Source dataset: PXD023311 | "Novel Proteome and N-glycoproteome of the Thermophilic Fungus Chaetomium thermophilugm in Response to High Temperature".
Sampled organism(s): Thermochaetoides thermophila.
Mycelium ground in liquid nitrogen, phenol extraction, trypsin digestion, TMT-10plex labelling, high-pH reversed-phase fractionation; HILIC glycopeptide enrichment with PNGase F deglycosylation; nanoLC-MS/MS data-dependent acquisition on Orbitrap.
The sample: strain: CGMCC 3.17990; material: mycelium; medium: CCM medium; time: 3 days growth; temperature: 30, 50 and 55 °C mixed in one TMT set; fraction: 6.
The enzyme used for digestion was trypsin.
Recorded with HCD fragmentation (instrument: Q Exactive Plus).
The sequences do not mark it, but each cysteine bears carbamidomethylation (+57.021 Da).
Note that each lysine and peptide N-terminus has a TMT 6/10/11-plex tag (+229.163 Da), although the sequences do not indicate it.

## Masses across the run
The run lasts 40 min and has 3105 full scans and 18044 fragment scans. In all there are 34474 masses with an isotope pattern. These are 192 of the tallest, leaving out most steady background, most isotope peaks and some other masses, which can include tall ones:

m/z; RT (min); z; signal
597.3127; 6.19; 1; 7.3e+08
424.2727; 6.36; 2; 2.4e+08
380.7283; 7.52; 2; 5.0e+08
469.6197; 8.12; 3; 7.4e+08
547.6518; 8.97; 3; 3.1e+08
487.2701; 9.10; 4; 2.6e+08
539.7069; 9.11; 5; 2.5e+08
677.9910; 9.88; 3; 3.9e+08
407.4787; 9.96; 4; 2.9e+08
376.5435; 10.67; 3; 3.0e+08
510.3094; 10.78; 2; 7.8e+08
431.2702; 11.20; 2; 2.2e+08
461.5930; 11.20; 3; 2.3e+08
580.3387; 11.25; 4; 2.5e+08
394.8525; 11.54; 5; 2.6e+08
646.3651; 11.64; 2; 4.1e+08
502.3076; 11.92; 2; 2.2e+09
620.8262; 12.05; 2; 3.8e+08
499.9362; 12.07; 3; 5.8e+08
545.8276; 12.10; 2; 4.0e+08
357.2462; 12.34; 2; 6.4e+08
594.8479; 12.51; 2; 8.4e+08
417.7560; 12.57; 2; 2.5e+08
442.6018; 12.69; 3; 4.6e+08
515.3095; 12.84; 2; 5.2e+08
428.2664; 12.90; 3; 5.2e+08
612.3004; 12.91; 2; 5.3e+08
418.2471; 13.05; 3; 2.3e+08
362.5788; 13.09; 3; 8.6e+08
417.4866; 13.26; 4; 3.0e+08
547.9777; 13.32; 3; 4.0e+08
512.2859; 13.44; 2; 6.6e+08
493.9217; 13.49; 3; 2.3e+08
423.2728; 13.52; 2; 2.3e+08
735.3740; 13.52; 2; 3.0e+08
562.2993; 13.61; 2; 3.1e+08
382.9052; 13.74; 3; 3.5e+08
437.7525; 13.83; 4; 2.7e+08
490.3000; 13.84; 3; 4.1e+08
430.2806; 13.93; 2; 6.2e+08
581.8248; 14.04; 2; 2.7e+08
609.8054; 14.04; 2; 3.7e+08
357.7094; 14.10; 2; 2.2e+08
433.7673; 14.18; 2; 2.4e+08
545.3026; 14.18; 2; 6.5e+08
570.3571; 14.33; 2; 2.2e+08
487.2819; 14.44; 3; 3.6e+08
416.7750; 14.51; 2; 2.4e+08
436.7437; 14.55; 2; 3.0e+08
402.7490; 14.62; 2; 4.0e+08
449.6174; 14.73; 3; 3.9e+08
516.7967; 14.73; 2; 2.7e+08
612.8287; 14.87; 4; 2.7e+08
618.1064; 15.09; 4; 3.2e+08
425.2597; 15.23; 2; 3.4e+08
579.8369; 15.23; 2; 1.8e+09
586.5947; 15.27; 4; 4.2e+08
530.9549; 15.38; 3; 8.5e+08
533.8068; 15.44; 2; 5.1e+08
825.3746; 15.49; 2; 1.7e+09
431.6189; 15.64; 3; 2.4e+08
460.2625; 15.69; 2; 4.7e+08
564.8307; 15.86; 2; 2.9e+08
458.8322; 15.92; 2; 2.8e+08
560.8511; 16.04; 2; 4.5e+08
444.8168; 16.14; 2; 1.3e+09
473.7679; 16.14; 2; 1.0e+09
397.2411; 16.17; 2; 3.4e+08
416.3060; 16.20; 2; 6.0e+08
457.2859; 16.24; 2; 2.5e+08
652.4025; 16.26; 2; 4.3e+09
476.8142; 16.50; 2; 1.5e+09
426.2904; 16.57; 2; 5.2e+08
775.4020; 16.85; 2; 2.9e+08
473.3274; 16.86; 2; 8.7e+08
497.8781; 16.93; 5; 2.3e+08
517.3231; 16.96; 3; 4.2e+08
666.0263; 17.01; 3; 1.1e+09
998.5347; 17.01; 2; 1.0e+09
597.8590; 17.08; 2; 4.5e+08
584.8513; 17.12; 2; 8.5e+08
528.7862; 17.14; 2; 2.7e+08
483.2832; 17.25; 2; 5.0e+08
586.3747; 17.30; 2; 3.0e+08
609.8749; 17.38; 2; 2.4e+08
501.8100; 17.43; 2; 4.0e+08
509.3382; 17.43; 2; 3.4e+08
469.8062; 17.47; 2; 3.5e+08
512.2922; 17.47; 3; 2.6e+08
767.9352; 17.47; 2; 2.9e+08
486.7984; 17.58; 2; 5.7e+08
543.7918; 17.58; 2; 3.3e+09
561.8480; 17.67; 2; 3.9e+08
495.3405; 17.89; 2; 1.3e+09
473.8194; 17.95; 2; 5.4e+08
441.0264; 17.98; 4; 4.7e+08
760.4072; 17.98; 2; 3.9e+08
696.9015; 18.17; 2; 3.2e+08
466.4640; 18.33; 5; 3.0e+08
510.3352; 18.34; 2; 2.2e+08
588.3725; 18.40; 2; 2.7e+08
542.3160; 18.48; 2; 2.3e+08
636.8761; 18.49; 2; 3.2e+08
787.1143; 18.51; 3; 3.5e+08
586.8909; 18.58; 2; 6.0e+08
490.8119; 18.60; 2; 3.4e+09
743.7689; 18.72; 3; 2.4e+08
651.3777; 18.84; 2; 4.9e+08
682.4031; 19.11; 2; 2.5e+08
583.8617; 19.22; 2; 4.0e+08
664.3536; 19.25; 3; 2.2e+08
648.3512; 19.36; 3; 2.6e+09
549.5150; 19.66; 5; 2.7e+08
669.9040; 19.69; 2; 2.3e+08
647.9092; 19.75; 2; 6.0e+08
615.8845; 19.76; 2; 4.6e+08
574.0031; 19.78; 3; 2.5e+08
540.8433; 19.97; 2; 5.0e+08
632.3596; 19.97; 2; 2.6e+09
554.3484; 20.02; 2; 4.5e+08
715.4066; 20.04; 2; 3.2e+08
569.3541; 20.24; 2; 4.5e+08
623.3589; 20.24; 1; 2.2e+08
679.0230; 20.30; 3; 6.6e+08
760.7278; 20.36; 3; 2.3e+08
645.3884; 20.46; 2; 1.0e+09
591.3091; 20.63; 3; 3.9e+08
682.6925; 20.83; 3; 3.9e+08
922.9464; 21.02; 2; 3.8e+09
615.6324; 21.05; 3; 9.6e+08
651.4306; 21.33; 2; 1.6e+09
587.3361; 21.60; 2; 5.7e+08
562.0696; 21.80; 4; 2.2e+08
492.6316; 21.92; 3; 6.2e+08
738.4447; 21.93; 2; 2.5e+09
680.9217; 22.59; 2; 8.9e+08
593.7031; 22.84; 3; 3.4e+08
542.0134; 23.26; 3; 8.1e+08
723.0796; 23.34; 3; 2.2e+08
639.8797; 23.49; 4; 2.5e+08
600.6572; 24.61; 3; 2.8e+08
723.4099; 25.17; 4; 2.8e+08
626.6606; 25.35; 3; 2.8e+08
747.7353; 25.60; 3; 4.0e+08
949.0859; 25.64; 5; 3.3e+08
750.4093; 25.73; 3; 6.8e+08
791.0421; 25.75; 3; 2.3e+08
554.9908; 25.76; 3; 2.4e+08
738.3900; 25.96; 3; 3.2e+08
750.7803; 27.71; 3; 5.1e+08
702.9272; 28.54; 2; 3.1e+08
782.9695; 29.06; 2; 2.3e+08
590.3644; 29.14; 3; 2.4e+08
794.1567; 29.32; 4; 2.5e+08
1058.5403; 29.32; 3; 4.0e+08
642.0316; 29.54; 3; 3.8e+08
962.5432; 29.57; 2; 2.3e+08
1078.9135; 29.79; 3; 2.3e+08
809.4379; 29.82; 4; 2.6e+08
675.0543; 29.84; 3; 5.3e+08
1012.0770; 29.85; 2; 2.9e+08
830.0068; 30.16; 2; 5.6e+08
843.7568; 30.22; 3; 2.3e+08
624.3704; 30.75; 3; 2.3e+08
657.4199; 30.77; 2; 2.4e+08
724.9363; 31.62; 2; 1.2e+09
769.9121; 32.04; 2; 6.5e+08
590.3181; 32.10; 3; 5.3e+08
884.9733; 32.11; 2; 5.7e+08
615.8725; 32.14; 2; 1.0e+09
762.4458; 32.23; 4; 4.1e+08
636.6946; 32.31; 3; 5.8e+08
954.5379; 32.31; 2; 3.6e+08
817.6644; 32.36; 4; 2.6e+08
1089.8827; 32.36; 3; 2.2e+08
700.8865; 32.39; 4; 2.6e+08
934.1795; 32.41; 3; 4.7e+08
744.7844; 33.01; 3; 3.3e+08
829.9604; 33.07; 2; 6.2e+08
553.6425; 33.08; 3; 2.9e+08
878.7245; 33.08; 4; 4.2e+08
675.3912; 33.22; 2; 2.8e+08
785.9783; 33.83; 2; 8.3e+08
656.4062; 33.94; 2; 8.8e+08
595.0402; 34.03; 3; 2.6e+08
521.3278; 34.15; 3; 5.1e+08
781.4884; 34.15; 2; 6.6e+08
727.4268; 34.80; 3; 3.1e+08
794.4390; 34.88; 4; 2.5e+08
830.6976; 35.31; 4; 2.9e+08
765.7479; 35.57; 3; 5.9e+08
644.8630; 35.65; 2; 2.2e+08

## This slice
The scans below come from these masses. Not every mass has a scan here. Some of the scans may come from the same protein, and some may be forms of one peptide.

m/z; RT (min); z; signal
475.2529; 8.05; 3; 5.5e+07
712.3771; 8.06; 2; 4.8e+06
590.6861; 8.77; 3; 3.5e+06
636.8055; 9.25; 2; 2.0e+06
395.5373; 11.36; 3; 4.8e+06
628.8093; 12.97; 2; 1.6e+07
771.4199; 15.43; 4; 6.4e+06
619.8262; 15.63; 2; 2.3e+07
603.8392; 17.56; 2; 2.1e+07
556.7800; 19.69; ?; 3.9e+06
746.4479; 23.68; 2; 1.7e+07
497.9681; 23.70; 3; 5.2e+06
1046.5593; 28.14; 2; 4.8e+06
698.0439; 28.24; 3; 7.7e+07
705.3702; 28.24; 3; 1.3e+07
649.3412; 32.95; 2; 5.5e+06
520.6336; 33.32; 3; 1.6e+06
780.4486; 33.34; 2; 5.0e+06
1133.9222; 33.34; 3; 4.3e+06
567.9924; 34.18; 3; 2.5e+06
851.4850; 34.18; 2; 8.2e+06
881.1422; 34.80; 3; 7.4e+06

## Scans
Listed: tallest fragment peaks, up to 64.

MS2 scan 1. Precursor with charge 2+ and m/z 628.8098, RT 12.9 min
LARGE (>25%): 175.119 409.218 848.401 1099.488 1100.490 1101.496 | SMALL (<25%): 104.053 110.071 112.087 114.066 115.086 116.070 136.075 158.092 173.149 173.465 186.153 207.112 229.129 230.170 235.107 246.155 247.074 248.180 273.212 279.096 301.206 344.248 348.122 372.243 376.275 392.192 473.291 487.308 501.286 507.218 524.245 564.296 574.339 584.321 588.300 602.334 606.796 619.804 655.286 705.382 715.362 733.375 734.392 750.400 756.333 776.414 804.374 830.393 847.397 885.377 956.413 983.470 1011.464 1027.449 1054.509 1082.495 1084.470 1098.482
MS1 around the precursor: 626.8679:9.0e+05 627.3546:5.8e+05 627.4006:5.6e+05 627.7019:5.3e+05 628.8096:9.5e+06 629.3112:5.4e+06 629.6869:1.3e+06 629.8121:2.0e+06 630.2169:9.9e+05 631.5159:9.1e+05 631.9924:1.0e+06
Fragment ions:
y_1 +R 175.119
y_2 +A 246.155
y_3 +Y 409.218
y_4 +D 524.245
y_5 +M 655.286
y_6 +T 756.333
y_7 +E 885.377
y_8 +A 956.413
b_1 +A 301.206
b_2 +A 372.243
b_3 +E 501.286
b_4 +T 602.334
b_5 +M 733.375
b_6 +D 848.401
b_7 +Y 1011.464
b_8 +A 1082.495
y_1-NH3 158.092
y_2-NH3 229.129
y_3-NH3 392.192
y_4-NH3 507.218
b_4-H2O 584.321
b_5-H2O 715.362
b_6-H2O 830.393
a_1 273.212
a_2 344.248
a_3 473.291
a_4 574.339
a_5 705.382
a_7 983.470
a_8 1054.509
prec-H2O(2+) 619.804
int. YA-CO 207.112
int. YA 235.107
int. MD 247.074
int. DY 279.096
int. TMD 348.122
M immonium 104.053
R-NH3 immonium 112.087
Y immonium 136.075
tag ion 230.170
Rank 1: AAETMDYAR (confidence 0.99)
From: N-terminal acetyltransferase-like protein (CTHT_0031530, G0S4M4, Chaetomium thermophilum)

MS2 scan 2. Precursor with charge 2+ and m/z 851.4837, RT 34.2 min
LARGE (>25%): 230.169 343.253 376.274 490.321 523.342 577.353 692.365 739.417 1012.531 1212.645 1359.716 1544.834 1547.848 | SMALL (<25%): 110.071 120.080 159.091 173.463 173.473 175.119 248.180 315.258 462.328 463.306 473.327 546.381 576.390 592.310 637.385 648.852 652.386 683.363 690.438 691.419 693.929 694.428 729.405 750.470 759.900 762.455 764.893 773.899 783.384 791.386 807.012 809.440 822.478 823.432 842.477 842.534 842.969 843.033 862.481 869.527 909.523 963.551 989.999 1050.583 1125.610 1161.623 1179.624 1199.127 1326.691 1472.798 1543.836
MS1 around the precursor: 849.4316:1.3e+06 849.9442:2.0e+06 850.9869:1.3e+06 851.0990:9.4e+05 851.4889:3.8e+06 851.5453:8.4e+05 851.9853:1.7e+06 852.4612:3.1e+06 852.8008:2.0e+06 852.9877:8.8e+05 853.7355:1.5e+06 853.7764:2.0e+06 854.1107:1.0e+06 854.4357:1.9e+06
Fragment ions:
y_1 +K 376.274
y_2 +F 523.342
y_3 +E 652.386
y_4 +S 739.417
y_6 +CL 1012.531
y_7 +I 1125.610
y_8 +S 1212.645
y_9 +F 1359.716
b_1 +L 343.253
b_2 +F 490.321
b_3 +S 577.353
b_4 +I 690.438
b_6 +CL 963.551
b_7 +S 1050.583
b_8 +E 1179.624
b_9 +F 1326.691
b_8-H2O 1161.623
a_1 315.258
a_2 462.328
prec-H2O(2+) 842.477
prec-NH3(2+) 842.969
F immonium 120.080
tag ion 230.169
Rank 1: LFSICLSEFK (confidence 0.99)
From: Large ribosomal subunit protein uL10 (CTHT_0025680, G0S616, Chaetomium thermophilum)

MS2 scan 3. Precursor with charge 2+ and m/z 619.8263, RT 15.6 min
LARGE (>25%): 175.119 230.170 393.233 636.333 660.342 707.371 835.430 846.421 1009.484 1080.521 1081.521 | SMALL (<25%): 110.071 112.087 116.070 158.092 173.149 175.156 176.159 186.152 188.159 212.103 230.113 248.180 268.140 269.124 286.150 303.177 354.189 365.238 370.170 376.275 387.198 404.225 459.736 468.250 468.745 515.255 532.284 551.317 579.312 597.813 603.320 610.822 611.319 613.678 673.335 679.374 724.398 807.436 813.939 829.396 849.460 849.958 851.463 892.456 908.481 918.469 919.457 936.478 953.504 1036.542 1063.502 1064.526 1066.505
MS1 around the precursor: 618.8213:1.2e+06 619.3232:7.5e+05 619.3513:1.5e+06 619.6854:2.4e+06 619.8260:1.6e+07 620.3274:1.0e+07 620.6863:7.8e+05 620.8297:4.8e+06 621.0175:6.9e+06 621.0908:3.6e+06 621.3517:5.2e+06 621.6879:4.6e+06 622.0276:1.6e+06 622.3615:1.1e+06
Fragment ions:
y_1 +R 175.119
y_2 +Q 303.177
y_3 +T 404.225
y_4 +Q 532.284
y_5 +A 603.320
y_6 +G 660.342
y_7 +W 846.421
b_1 +Y 393.233
b_2 +W 579.312
b_3 +G 636.333
b_4 +A 707.371
b_5 +Q 835.430
b_6 +T 936.478
b_7 +Q 1064.526
y_1-NH3 158.092
y_2-NH3 286.150
y_3-NH3 387.198
y_4-NH3 515.255
y_7-NH3 829.396
b_6-H2O 918.469
b_6-NH3 919.457
a_1 365.238
a_2 551.317
a_4 679.374
a_5 807.436
a_6 908.481
a_7 1036.542
prec-H2O(2+) 610.822
prec-NH3(2+) 611.319
int. QT-H2O 212.103
int. QT 230.113
R-NH3 immonium 112.087
tag ion 230.170
Rank 1: YWGAQTQR (confidence 0.99)
From: fumarate hydratase (CTHT_0012530, G0S168, Chaetomium thermophilum)

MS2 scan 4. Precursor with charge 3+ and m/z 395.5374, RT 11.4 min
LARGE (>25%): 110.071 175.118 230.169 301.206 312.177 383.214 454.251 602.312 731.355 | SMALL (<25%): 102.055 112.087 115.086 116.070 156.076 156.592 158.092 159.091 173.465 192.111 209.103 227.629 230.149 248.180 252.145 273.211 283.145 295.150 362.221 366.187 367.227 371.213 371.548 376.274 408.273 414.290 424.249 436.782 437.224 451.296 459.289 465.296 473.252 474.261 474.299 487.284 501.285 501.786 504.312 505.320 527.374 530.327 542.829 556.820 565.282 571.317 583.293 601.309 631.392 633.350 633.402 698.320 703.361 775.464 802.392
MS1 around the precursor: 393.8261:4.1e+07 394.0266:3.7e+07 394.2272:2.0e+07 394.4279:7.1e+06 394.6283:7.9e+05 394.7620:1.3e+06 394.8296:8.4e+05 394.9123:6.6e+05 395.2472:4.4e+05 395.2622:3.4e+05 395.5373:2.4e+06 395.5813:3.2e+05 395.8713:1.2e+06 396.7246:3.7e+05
Fragment ions:
y_1 +R 175.118
y_2 +H 312.177
y_2(2+) 156.592
y_3 +A 383.214
y_3(2+) 192.111
y_4 +A 454.251
y_4(2+) 227.629
y_5 +E 583.293
y_6 +D 698.320
b_1 +A 301.206
b_2 +W 487.284
b_3 +D 602.312
b_4 +E 731.355
b_5 +A 802.392
y_1-NH3 158.092
y_2-NH3 295.150
y_3-NH3 366.187
y_4-NH3 437.224
y_5-H2O 565.282
y_5-H2O(2+) 283.145
a_1 273.211
a_2 459.289
a_4 703.361
int. AH 209.103
E immonium 102.055
H immonium 110.071
R-NH3 immonium 112.087
W immonium 159.091
tag ion 230.169
Rank 1: AWDEAAHR (confidence 0.99)
From: Transcription initiation factor TFIID subunit 4 (CTHT_0006710, G0RYH5, Chaetomium thermophilum)

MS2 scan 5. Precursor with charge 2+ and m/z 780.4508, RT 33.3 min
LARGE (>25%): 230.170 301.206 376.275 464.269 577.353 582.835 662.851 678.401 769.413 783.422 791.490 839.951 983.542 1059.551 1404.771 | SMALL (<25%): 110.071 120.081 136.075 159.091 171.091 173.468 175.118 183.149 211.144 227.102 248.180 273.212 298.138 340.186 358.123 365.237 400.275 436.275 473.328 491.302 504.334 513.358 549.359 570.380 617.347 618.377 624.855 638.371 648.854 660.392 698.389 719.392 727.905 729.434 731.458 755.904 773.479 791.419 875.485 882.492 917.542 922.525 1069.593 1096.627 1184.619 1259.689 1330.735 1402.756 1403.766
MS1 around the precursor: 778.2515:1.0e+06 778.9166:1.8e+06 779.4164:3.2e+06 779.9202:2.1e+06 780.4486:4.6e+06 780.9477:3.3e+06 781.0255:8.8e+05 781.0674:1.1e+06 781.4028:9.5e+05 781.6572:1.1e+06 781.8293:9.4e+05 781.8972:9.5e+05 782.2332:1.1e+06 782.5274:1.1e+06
Fragment ions:
y_1 +K 376.275
y_2 +D 491.302
y_3 +F 638.371
y_4 +M 769.413
y_5 +L 882.492
y_6 +T 983.542
y_7 +L 1096.627
y_8 +Y 1259.689
b_1 +A 301.206
b_2 +Y 464.269
b_3 +L 577.353
b_4 +T 678.401
b_5 +L 791.490
b_6 +M 922.525
b_7 +F 1069.593
b_8 +D 1184.619
b_4-H2O 660.392
b_5-H2O 773.479
a_1 273.212
a_2 436.275
a_3 549.359
F immonium 120.081
Y immonium 136.075
tag ion 230.170
Rank 1: AYLTLMFDK (confidence 0.99)
From: N-terminal acetyltransferase-like protein (CTHT_0031530, G0S4M4, Chaetomium thermophilum)

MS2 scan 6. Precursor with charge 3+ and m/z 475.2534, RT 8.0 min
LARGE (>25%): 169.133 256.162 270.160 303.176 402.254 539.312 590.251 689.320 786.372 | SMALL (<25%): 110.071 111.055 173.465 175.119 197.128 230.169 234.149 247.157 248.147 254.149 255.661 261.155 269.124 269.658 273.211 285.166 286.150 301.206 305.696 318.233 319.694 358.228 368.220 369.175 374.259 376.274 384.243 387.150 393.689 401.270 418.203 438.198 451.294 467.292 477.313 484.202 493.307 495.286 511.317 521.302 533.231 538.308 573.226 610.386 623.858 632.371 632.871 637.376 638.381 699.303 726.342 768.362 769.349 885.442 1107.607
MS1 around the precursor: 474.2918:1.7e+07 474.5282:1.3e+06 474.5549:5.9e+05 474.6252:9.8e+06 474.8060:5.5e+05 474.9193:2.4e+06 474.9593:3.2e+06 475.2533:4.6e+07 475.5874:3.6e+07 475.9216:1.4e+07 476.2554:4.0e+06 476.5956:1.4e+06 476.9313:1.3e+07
Fragment ions:
y_1 +R 175.119
y_2 +Q 303.176
y_3 +D 418.203
y_4 +D 533.231
y_5 +G 590.251
y_6 +V 689.320
y_7 +P 786.372
y_7(2+) 393.689
y_8 +V 885.442
b_1 +A 301.206
b_2 +T 402.254
b_3 +H 539.312
b_3(2+) 270.160
b_4 +V 638.381
b_4(2+) 319.694
b_5(2+) +P 368.220
y_2-H2O 285.166
y_2-NH3 286.150
y_5-NH3 573.226
y_7-H2O 768.362
y_7-NH3 769.349
b_2-H2O 384.243
b_3-H2O 521.302
b_3-H2O(2+) 261.155
a_1 273.211
a_2 374.259
a_3 511.317
a_4 610.386
int. VP-CO 169.133
int. VP 197.128
int. PVG 254.149
int. PVGD 369.175
int. VGDD 387.150
int. PVGDD 484.202
H immonium 110.071
tag ion 230.169
Rank 1: ATHVPVGDDQR (confidence 0.99)
From: Small ribosomal subunit protein uS10m (CTHT_0022500, G0S4E2, Chaetomium thermophilum)

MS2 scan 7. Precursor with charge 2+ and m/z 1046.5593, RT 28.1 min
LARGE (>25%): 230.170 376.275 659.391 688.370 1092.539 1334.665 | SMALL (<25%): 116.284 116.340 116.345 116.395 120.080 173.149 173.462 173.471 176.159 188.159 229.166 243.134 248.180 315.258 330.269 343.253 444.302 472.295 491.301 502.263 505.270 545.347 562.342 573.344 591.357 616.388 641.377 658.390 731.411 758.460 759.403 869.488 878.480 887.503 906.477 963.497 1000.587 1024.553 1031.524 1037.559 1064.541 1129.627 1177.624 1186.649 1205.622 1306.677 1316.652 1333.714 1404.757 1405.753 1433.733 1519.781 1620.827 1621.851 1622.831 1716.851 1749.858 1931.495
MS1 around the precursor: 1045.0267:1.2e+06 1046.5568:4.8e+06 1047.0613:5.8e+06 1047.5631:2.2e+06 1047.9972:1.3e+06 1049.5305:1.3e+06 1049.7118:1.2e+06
Fragment ions:
y_1 +K 376.275
y_2 +D 491.301
y_3 +A 562.342
y_4 +P 659.391
y_5 +V 758.460
y_6 +E 887.503
y_7 +I 1000.587
y_8 +E 1129.627
y_9 +G 1186.649
y_10 +F 1333.714
y_11 +A 1404.757
y_12 +D 1519.781
y_13 +T 1620.827
y_14 +E 1749.858
b_1 +I 343.253
b_2 +E 472.295
b_3 +T 573.344
b_4 +D 688.370
b_5 +A 759.403
b_6 +F 906.477
b_7 +G 963.497
b_8 +E 1092.539
b_9 +I 1205.622
b_10 +E 1334.665
b_11 +V 1433.733
b_14 +PAD 1716.851
y_4-H2O 641.377
y_6-H2O 869.488
b_10-H2O 1316.652
a_1 315.258
a_2 444.302
a_3 545.347
a_5 731.411
a_6 878.480
a_8 1064.541
a_9 1177.624
a_10 1306.677
prec-H2O(2+) 1037.559
int. EI 243.134
F immonium 120.080
tag ion 230.170
y_11+i 1405.753
Rank 1: IETDAFGEIEVPADK (confidence 0.99)
From: fumarate hydratase (CTHT_0012530, G0S168, Chaetomium thermophilum)

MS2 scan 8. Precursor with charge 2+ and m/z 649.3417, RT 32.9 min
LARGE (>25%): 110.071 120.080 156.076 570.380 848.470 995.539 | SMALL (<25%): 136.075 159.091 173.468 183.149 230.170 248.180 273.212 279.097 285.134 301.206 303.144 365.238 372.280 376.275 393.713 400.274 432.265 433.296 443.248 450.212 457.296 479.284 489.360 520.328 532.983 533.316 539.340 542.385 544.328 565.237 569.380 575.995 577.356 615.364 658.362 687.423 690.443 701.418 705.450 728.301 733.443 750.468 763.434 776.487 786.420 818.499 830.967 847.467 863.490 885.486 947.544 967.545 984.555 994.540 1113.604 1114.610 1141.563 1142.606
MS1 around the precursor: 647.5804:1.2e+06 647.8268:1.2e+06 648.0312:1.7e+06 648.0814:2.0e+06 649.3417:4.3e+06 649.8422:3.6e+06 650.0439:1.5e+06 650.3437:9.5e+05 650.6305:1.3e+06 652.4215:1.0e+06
Fragment ions:
y_1 +H 156.076
y_2 +F 303.144
y_3 +F 450.212
y_4 +D 565.237
y_5 +Y 728.301
b_1 +A 301.206
b_2 +V 400.274
b_3 +G 457.296
b_4 +I 570.380
b_5 +Y 733.443
b_6 +D 848.470
b_7 +F 995.539
b_8 +F 1142.606
y_2-H2O 285.134
a_1 273.212
a_2 372.280
a_4 542.385
a_5 705.450
a_7 967.545
a_8 1114.610
int. YD 279.097
H immonium 110.071
F immonium 120.080
Y immonium 136.075
tag ion 230.170
Rank 1: AVGIYDFFH (confidence 0.99)
From: Small ribosomal subunit protein uS10m (CTHT_0022500, G0S4E2, Chaetomium thermophilum)

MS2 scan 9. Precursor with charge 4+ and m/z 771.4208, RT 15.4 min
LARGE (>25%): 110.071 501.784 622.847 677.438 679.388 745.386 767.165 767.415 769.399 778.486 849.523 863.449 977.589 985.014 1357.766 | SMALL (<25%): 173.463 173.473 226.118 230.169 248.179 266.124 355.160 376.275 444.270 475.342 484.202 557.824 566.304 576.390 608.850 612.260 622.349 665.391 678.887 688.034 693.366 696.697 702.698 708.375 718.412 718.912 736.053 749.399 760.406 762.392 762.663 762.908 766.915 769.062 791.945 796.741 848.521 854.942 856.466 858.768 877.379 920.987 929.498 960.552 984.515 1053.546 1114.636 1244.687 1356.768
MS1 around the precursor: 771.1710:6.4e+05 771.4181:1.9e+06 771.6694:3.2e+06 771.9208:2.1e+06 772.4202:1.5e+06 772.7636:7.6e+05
Fragment ions:
y_1 +K 376.275
y_2 +V 475.342
y_3 +T 576.390
y_4 +T 677.438
y_5 +T 778.486
y_6 +A 849.523
y_7 +Q 977.589
y_8 +H 1114.636
y_8(2+) 557.824
y_13(2+) 863.449
b_4(2+) 444.270
b_5(2+) +D 501.784
b_6(2+) +E 566.304
b_7 +L 1244.687
b_7(2+) 622.847
b_8 +I 1357.766
b_8(2+) 679.388
b_10(2+) +PQ 791.945
b_11(2+) +E 856.466
b_12(2+) +E 920.987
b_13(2+) +Q 985.014
b_14(2+) +H 1053.546
b_14(3+) 702.698
b_15(3+) +Q 745.386
b_16(3+) +A 769.062
y_7-NH3 960.552
y_13-NH3(2+) 854.942
b_9-H2O(2+) 718.912
prec-H2O(4+) 766.915
prec-NH3(4+) 767.165
int. PQ 226.118
int. QH 266.124
int. PQE 355.160
int. PQEE 484.202
int. PQEEQ 612.260
H immonium 110.071
tag ion 230.169
prec-NH3(4+)+i 767.415
b_16(3+)+i 769.399
Rank 1: ANKDDELIPQEEQHQATTTVK (confidence 0.99)
From: RNA-binding protein rnp24-like protein (CTHT_0062810, G0SE82, Chaetomium thermophilum)

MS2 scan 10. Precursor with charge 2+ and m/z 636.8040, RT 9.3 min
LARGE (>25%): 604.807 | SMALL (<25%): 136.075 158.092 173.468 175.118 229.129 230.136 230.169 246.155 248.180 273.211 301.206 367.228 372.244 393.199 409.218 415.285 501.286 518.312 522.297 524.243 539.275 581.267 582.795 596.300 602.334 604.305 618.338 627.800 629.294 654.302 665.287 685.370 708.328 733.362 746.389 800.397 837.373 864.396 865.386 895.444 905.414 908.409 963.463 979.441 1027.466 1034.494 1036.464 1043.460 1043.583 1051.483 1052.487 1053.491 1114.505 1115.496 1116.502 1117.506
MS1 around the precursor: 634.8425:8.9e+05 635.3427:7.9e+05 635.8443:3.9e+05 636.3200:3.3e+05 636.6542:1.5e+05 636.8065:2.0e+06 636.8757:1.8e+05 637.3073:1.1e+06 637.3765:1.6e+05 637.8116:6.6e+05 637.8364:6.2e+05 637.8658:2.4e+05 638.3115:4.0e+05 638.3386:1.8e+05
Against scan 1, this peptide measures about 15.99 Da heavier. Shared peaks include scan 1's b_1, b_2, b_3, b_4, y_1, y_2, y_3 and y_4. Shifted by that mass: scan 1's b_6 to 864.396, b_7 to 1027.466.
Fragment ions:
y_1 +R 175.118
y_2 +A 246.155
y_3 +Y 409.218
y_4 +D 524.243
b_1 +A 301.206
b_2 +A 372.244
b_3 +E 501.286
b_4 +T 602.334
b_6 +M[+15.9949]D 864.396
b_7 +Y 1027.466
y_1-NH3 158.092
y_2-NH3 229.129
y_6-CH4SO 708.328
y_7-CH4SO 837.373
y_8-CH4SO 908.409
b_5-CH4SO 685.370
b_6-CH4SO 800.397
b_7-CH4SO 963.463
b_8-CH4SO 1034.494
a_1 273.211
prec-CH4SO(2+) 604.807
prec-H2O(2+) 627.800
Y immonium 136.075
tag ion 230.169
Rank 1: AAETM[+15.9949]DYAR (confidence 0.99)
From: N-terminal acetyltransferase-like protein (CTHT_0031530, G0S4M4, Chaetomium thermophilum)

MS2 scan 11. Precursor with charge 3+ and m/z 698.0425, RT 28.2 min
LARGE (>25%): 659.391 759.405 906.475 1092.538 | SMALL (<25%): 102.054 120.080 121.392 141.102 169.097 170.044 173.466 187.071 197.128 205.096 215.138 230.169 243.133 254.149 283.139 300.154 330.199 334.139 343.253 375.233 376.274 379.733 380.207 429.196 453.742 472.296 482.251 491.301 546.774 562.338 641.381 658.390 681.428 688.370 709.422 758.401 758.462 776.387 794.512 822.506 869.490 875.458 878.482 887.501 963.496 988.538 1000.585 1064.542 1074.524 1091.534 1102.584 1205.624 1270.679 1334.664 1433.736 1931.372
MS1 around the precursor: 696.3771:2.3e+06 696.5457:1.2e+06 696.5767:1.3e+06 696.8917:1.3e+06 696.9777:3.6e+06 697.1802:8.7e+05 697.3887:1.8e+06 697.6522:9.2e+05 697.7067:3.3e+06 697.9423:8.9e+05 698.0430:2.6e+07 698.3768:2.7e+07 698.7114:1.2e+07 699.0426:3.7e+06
The same neutral mass as scan 7, at another charge and at about the same time. Recurring here: that scan's b_11, y_1, y_2, y_3, y_4, y_5, y_6 and y_7.
Fragment ions:
y_1 +K 376.274
y_2 +D 491.301
y_3 +A 562.338
y_4 +P 659.391
y_4(2+) 330.199
y_5 +V 758.462
y_5(2+) 379.733
y_6 +E 887.501
y_7 +I 1000.585
b_1 +I 343.253
b_2 +E 472.296
b_4 +TD 688.370
b_5 +A 759.405
b_6 +F 906.475
b_7 +G 963.496
b_8 +E 1092.538
b_9 +I 1205.624
b_10 +E 1334.664
b_11 +V 1433.736
y_4-H2O 641.381
y_6-H2O 869.490
b_8-H2O 1074.524
a_6 878.482
a_8 1064.542
int. PA-CO 141.102
int. PA 169.097
int. DA 187.071
int. VP 197.128
int. FG 205.096
int. EI-CO 215.138
int. EI 243.133
int. GEI 300.154
int. DAF 334.139
int. GEIE 429.196
E immonium 102.054
F immonium 120.080
tag ion 230.169
Rank 1: IETDAFGEIEVPADK (confidence 0.99)
From: fumarate hydratase (CTHT_0012530, G0S168, Chaetomium thermophilum)

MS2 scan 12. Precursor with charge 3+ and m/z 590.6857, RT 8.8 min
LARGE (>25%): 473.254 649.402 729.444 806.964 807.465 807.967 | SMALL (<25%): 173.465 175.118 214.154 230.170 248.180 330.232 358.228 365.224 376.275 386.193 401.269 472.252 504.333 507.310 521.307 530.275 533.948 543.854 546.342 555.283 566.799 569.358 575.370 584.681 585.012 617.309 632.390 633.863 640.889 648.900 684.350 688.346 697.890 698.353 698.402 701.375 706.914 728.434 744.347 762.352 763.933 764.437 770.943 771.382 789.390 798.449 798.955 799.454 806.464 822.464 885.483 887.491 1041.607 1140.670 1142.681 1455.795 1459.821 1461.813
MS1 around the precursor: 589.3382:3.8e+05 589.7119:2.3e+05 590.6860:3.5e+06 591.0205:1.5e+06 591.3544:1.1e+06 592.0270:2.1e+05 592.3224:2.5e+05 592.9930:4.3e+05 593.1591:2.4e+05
Fragment ions:
y_1 +K 376.275
y_2 +Q 504.333
y_3 +A 575.370
y_4 +G 632.390
y_5 +P 729.444
y_5(2+) 365.224
y_6(2+) +K 543.854
y_8(2+) +PN 649.402
y_9(2+) +D 706.914
b_1 +Q 358.228
b_2 +D 473.254
b_4 +PN 684.350
b_5 +K 1041.607
b_5(2+) 521.307
b_8(2+) +PGA 633.863
b_9(2+) +Q 697.890
y_8-NH3(2+) 640.889
y_9-NH3(2+) 698.402
a_1 330.232
prec-H2O(3+) 584.681
prec-NH3(3+) 585.012
int. PNK 569.358
tag ion 230.170
Rank 1: QDPNKPGAQK (confidence 0.99)
From: N-terminal acetyltransferase-like protein (CTHT_0031530, G0S4M4, Chaetomium thermophilum)

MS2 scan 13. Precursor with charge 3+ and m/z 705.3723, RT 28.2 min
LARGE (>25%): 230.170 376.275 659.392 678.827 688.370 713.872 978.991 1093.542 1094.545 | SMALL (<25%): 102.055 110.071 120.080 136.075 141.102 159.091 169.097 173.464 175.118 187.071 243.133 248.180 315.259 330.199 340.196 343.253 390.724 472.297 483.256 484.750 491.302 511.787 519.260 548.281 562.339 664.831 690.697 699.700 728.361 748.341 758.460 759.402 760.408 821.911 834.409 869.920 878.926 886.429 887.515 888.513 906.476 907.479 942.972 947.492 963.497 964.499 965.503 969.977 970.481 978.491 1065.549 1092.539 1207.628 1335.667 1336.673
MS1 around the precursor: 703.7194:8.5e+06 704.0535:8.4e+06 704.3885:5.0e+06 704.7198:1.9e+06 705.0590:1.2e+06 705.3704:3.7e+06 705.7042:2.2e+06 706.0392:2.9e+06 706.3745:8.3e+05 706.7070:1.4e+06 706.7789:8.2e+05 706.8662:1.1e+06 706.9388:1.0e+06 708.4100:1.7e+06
Against scan 11, the neutral mass is about 21.99 Da heavier. Shared peaks include scan 11's b_7, b_8, y_1, y_2, y_3, y_4, y_4(2+) and y_5.
Fragment ions:
y_1 +K 376.275
y_2 +D 491.302
y_3 +A 562.339
y_4 +P 659.392
y_4(2+) 330.199
y_5 +V 758.460
y_7(2+) +IE[+21.9819] 511.787
y_11(2+) 713.872
y_13(2+) +TD 821.911
y_14(2+) +E 886.429
b_1 +I 343.253
b_2 +E 472.297
b_4 +TD 688.370
b_5 +A 759.402
b_6 +F 906.476
b_7 +G 963.497
b_8 +E 1092.539
a_1 315.259
prec-NH3(3+) 699.700
int. PA-CO 141.102
int. PA 169.097
int. DA 187.071
int. EI 243.133
E immonium 102.055
F immonium 120.080
tag ion 230.170
Rank 1: IETDAFGEIEVPADK with a sodium ion in place of a proton (+21.982 Da); the site is not settled (confidence 0.90)
From: fumarate hydratase (CTHT_0012530, G0S168, Chaetomium thermophilum)

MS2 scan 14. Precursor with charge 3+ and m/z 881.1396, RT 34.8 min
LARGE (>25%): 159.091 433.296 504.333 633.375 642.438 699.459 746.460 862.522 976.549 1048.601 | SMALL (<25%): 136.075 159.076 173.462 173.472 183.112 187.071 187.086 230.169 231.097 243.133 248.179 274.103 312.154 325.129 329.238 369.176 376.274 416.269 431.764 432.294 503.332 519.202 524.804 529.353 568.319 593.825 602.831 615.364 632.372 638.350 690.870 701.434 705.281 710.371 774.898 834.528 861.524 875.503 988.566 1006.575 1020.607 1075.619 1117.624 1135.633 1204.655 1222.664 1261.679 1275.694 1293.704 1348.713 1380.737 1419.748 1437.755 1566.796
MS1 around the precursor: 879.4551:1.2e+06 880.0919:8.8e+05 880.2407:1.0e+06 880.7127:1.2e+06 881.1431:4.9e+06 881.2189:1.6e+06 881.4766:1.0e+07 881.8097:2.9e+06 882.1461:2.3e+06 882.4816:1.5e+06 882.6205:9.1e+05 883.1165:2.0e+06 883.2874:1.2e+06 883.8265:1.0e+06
Fragment ions:
y_1 +K 376.274
y_2 +G 433.296
y_3 +A 504.333
y_4 +E 633.375
y_5 +L 746.460
y_6 +E 875.503
y_7 +T 976.549
y_8 +V 1075.619
y_9 +E 1204.655
y_9(2+) 602.831
y_10 +G 1261.679
y_11 +S 1348.713
y_12 +A 1419.748
b_1 +V 329.238
b_2 +S 416.269
b_3 +L 529.353
b_4 +L 642.438
b_5 +G 699.459
b_6 +Y 862.522
b_7 +W 1048.601
b_8 +S 1135.633
b_9 +S 1222.664
b_10 +A 1293.704
b_11 +S 1380.737
b_12 +G 1437.755
b_13 +E 1566.796
y_4-H2O 615.364
y_9-H2O(2+) 593.825
b_8-H2O 1117.624
b_10-H2O 1275.694
a_6 834.528
a_7 1020.607
int. SA 159.076
int. GE 187.071
int. TE 231.097
int. EL 243.133
int. SGE 274.103
Y immonium 136.075
W immonium 159.091
tag ion 230.169
Rank 1: VSLLGYWSSASGEVTELEAGK (confidence 0.99)
From: Large ribosomal subunit protein uL10 (CTHT_0025680, G0S616, Chaetomium thermophilum)

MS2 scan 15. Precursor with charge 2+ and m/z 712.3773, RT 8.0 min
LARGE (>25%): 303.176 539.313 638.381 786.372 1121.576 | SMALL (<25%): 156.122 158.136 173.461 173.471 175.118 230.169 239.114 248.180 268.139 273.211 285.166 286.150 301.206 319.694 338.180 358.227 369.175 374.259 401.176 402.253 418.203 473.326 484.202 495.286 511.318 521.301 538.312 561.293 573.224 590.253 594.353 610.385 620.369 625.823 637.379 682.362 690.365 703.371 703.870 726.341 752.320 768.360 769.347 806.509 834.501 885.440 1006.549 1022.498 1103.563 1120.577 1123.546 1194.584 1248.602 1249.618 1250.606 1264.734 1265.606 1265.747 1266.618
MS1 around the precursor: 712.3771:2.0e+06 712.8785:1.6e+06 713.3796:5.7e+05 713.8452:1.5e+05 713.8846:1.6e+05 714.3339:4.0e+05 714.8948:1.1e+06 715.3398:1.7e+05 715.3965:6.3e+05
Same neutral mass as scan 6, at another charge and at about the same time. The peaks in common include that scan's b_3, b_4, y_1, y_2, y_3, y_5, y_7 and y_8.
Fragment ions:
y_1 +R 175.118
y_2 +Q 303.176
y_3 +D 418.203
y_5 +GD 590.253
y_7 +PV 786.372
y_8 +V 885.440
y_9 +H 1022.498
y_10 +T 1123.546
b_1 +A 301.206
b_2 +T 402.253
b_3 +H 539.313
b_4 +V 638.381
b_6 +PV 834.501
b_8 +GD 1006.549
b_9 +D 1121.576
b_9(2+) 561.293
y_2-H2O 285.166
y_2-NH3 286.150
y_3-NH3 401.176
y_5-NH3 573.224
y_7-H2O 768.360
y_7-NH3 769.347
b_3-H2O 521.301
b_4-H2O 620.369
b_9-H2O 1103.563
a_1 273.211
a_2 374.259
a_3 511.318
a_4 610.385
a_6 806.509
prec-H2O(2+) 703.371
prec-NH3(2+) 703.870
int. TH 239.114
int. THV 338.180
int. PVGD 369.175
int. PVGDD 484.202
tag ion 230.169
Rank 1: ATHVPVGDDQR (confidence 0.99)
From: Small ribosomal subunit protein uS10m (CTHT_0022500, G0S4E2, Chaetomium thermophilum)

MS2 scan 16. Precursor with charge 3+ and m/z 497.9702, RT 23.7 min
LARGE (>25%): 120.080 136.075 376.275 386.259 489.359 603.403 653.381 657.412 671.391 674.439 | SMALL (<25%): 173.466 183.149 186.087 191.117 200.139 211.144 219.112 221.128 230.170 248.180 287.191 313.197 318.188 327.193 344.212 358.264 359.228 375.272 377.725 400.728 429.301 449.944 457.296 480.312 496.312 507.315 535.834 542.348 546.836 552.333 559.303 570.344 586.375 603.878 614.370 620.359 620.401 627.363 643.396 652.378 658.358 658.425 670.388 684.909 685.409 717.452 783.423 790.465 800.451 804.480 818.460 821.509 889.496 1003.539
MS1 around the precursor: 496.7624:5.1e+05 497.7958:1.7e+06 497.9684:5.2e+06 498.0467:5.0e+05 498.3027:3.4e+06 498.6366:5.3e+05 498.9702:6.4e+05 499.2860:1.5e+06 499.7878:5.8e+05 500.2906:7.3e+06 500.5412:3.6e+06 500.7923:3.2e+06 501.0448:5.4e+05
Fragment ions:
y_1 +K 376.275
y_2 +L 489.359
y_3 +N 603.403
y_4 +A 674.439
y_5 +F 821.509
b_1 +G 287.191
b_2 +V 386.259
b_4 +PS 570.344
b_5 +T 671.391
b_6 +F 818.460
b_7 +A 889.496
b_8 +N 1003.539
y_3-NH3 586.375
y_4-NH3 657.412
y_5-NH3 804.480
b_4-H2O 552.333
b_5-H2O 653.381
b_6-H2O 800.451
a_2 358.264
a_4 542.348
a_5 643.396
a_6 790.465
int. AN 186.087
int. FA-CO 191.117
int. FA 219.112
F immonium 120.080
tag ion 230.170
Rank 1: GVPSTFANLK (confidence 0.99)
From: N-terminal acetyltransferase-like protein (CTHT_0031530, G0S4M4, Chaetomium thermophilum)

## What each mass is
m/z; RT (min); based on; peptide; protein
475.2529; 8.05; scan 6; ATHVPVGDDQR; Small ribosomal subunit protein uS10m (G0S4E2)
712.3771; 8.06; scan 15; ATHVPVGDDQR; Small ribosomal subunit protein uS10m (G0S4E2)
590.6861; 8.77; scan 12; QDPNKPGAQK; N-terminal acetyltransferase-like protein (G0S4M4)
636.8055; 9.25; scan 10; AAETM[+15.9949]DYAR; N-terminal acetyltransferase-like protein (G0S4M4)
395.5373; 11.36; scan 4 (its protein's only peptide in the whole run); AWDEAAHR; Transcription initiation factor TFIID subunit 4 (G0RYH5) (rests on one peptide)
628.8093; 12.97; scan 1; AAETMDYAR; N-terminal acetyltransferase-like protein (G0S4M4)
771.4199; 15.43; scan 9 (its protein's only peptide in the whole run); ANKDDELIPQEEQHQATTTVK; RNA-binding protein rnp24-like protein (G0SE82) (rests on one peptide)
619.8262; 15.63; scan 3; YWGAQTQR; fumarate hydratase (G0S168)
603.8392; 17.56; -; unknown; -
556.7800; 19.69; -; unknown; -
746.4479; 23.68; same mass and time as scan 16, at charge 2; GVPSTFANLK; N-terminal acetyltransferase-like protein (G0S4M4)
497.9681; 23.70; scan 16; GVPSTFANLK; N-terminal acetyltransferase-like protein (G0S4M4)
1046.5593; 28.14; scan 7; IETDAFGEIEVPADK; fumarate hydratase (G0S168)
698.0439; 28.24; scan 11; IETDAFGEIEVPADK; fumarate hydratase (G0S168)
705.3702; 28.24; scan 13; IETDAFGEIEVPADK and a sodium ion in place of a proton (+21.982 Da), position not fixed by the fragments; fumarate hydratase (G0S168)
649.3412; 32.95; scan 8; AVGIYDFFH; Small ribosomal subunit protein uS10m (G0S4E2)
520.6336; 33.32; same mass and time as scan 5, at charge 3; AYLTLMFDK; N-terminal acetyltransferase-like protein (G0S4M4)
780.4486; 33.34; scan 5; AYLTLMFDK; N-terminal acetyltransferase-like protein (G0S4M4)
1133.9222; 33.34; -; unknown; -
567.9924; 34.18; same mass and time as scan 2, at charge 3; LFSICLSEFK; CTHT_0025680
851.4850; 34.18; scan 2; LFSICLSEFK; CTHT_0025680
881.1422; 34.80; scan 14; VSLLGYWSSASGEVTELEAGK; CTHT_0025680

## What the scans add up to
- Scans 1, 5, 10, 12 and 16: 4 peptides of N-terminal acetyltransferase-like protein (CTHT_0031530, G0S4M4, Chaetomium thermophilum). These scans cover residues 311-329, 426-434 and 620-629 of its 744 residues.
- Scans 2 and 14: 2 peptides of Large ribosomal subunit protein uL10 (CTHT_0025680, G0S616, Chaetomium thermophilum). These scans cover residues 211-241 of its 270 residues.
- Scans 3, 7, 11 and 13: 2 peptides of fumarate hydratase (CTHT_0012530, G0S168, Chaetomium thermophilum). These scans cover residues 80-102 of its 544 residues.
- Scans 6, 8 and 15: 2 peptides of Small ribosomal subunit protein uS10m (CTHT_0022500, G0S4E2, Chaetomium thermophilum). These scans cover residues 517-527 and 703-711 of its 711 residues.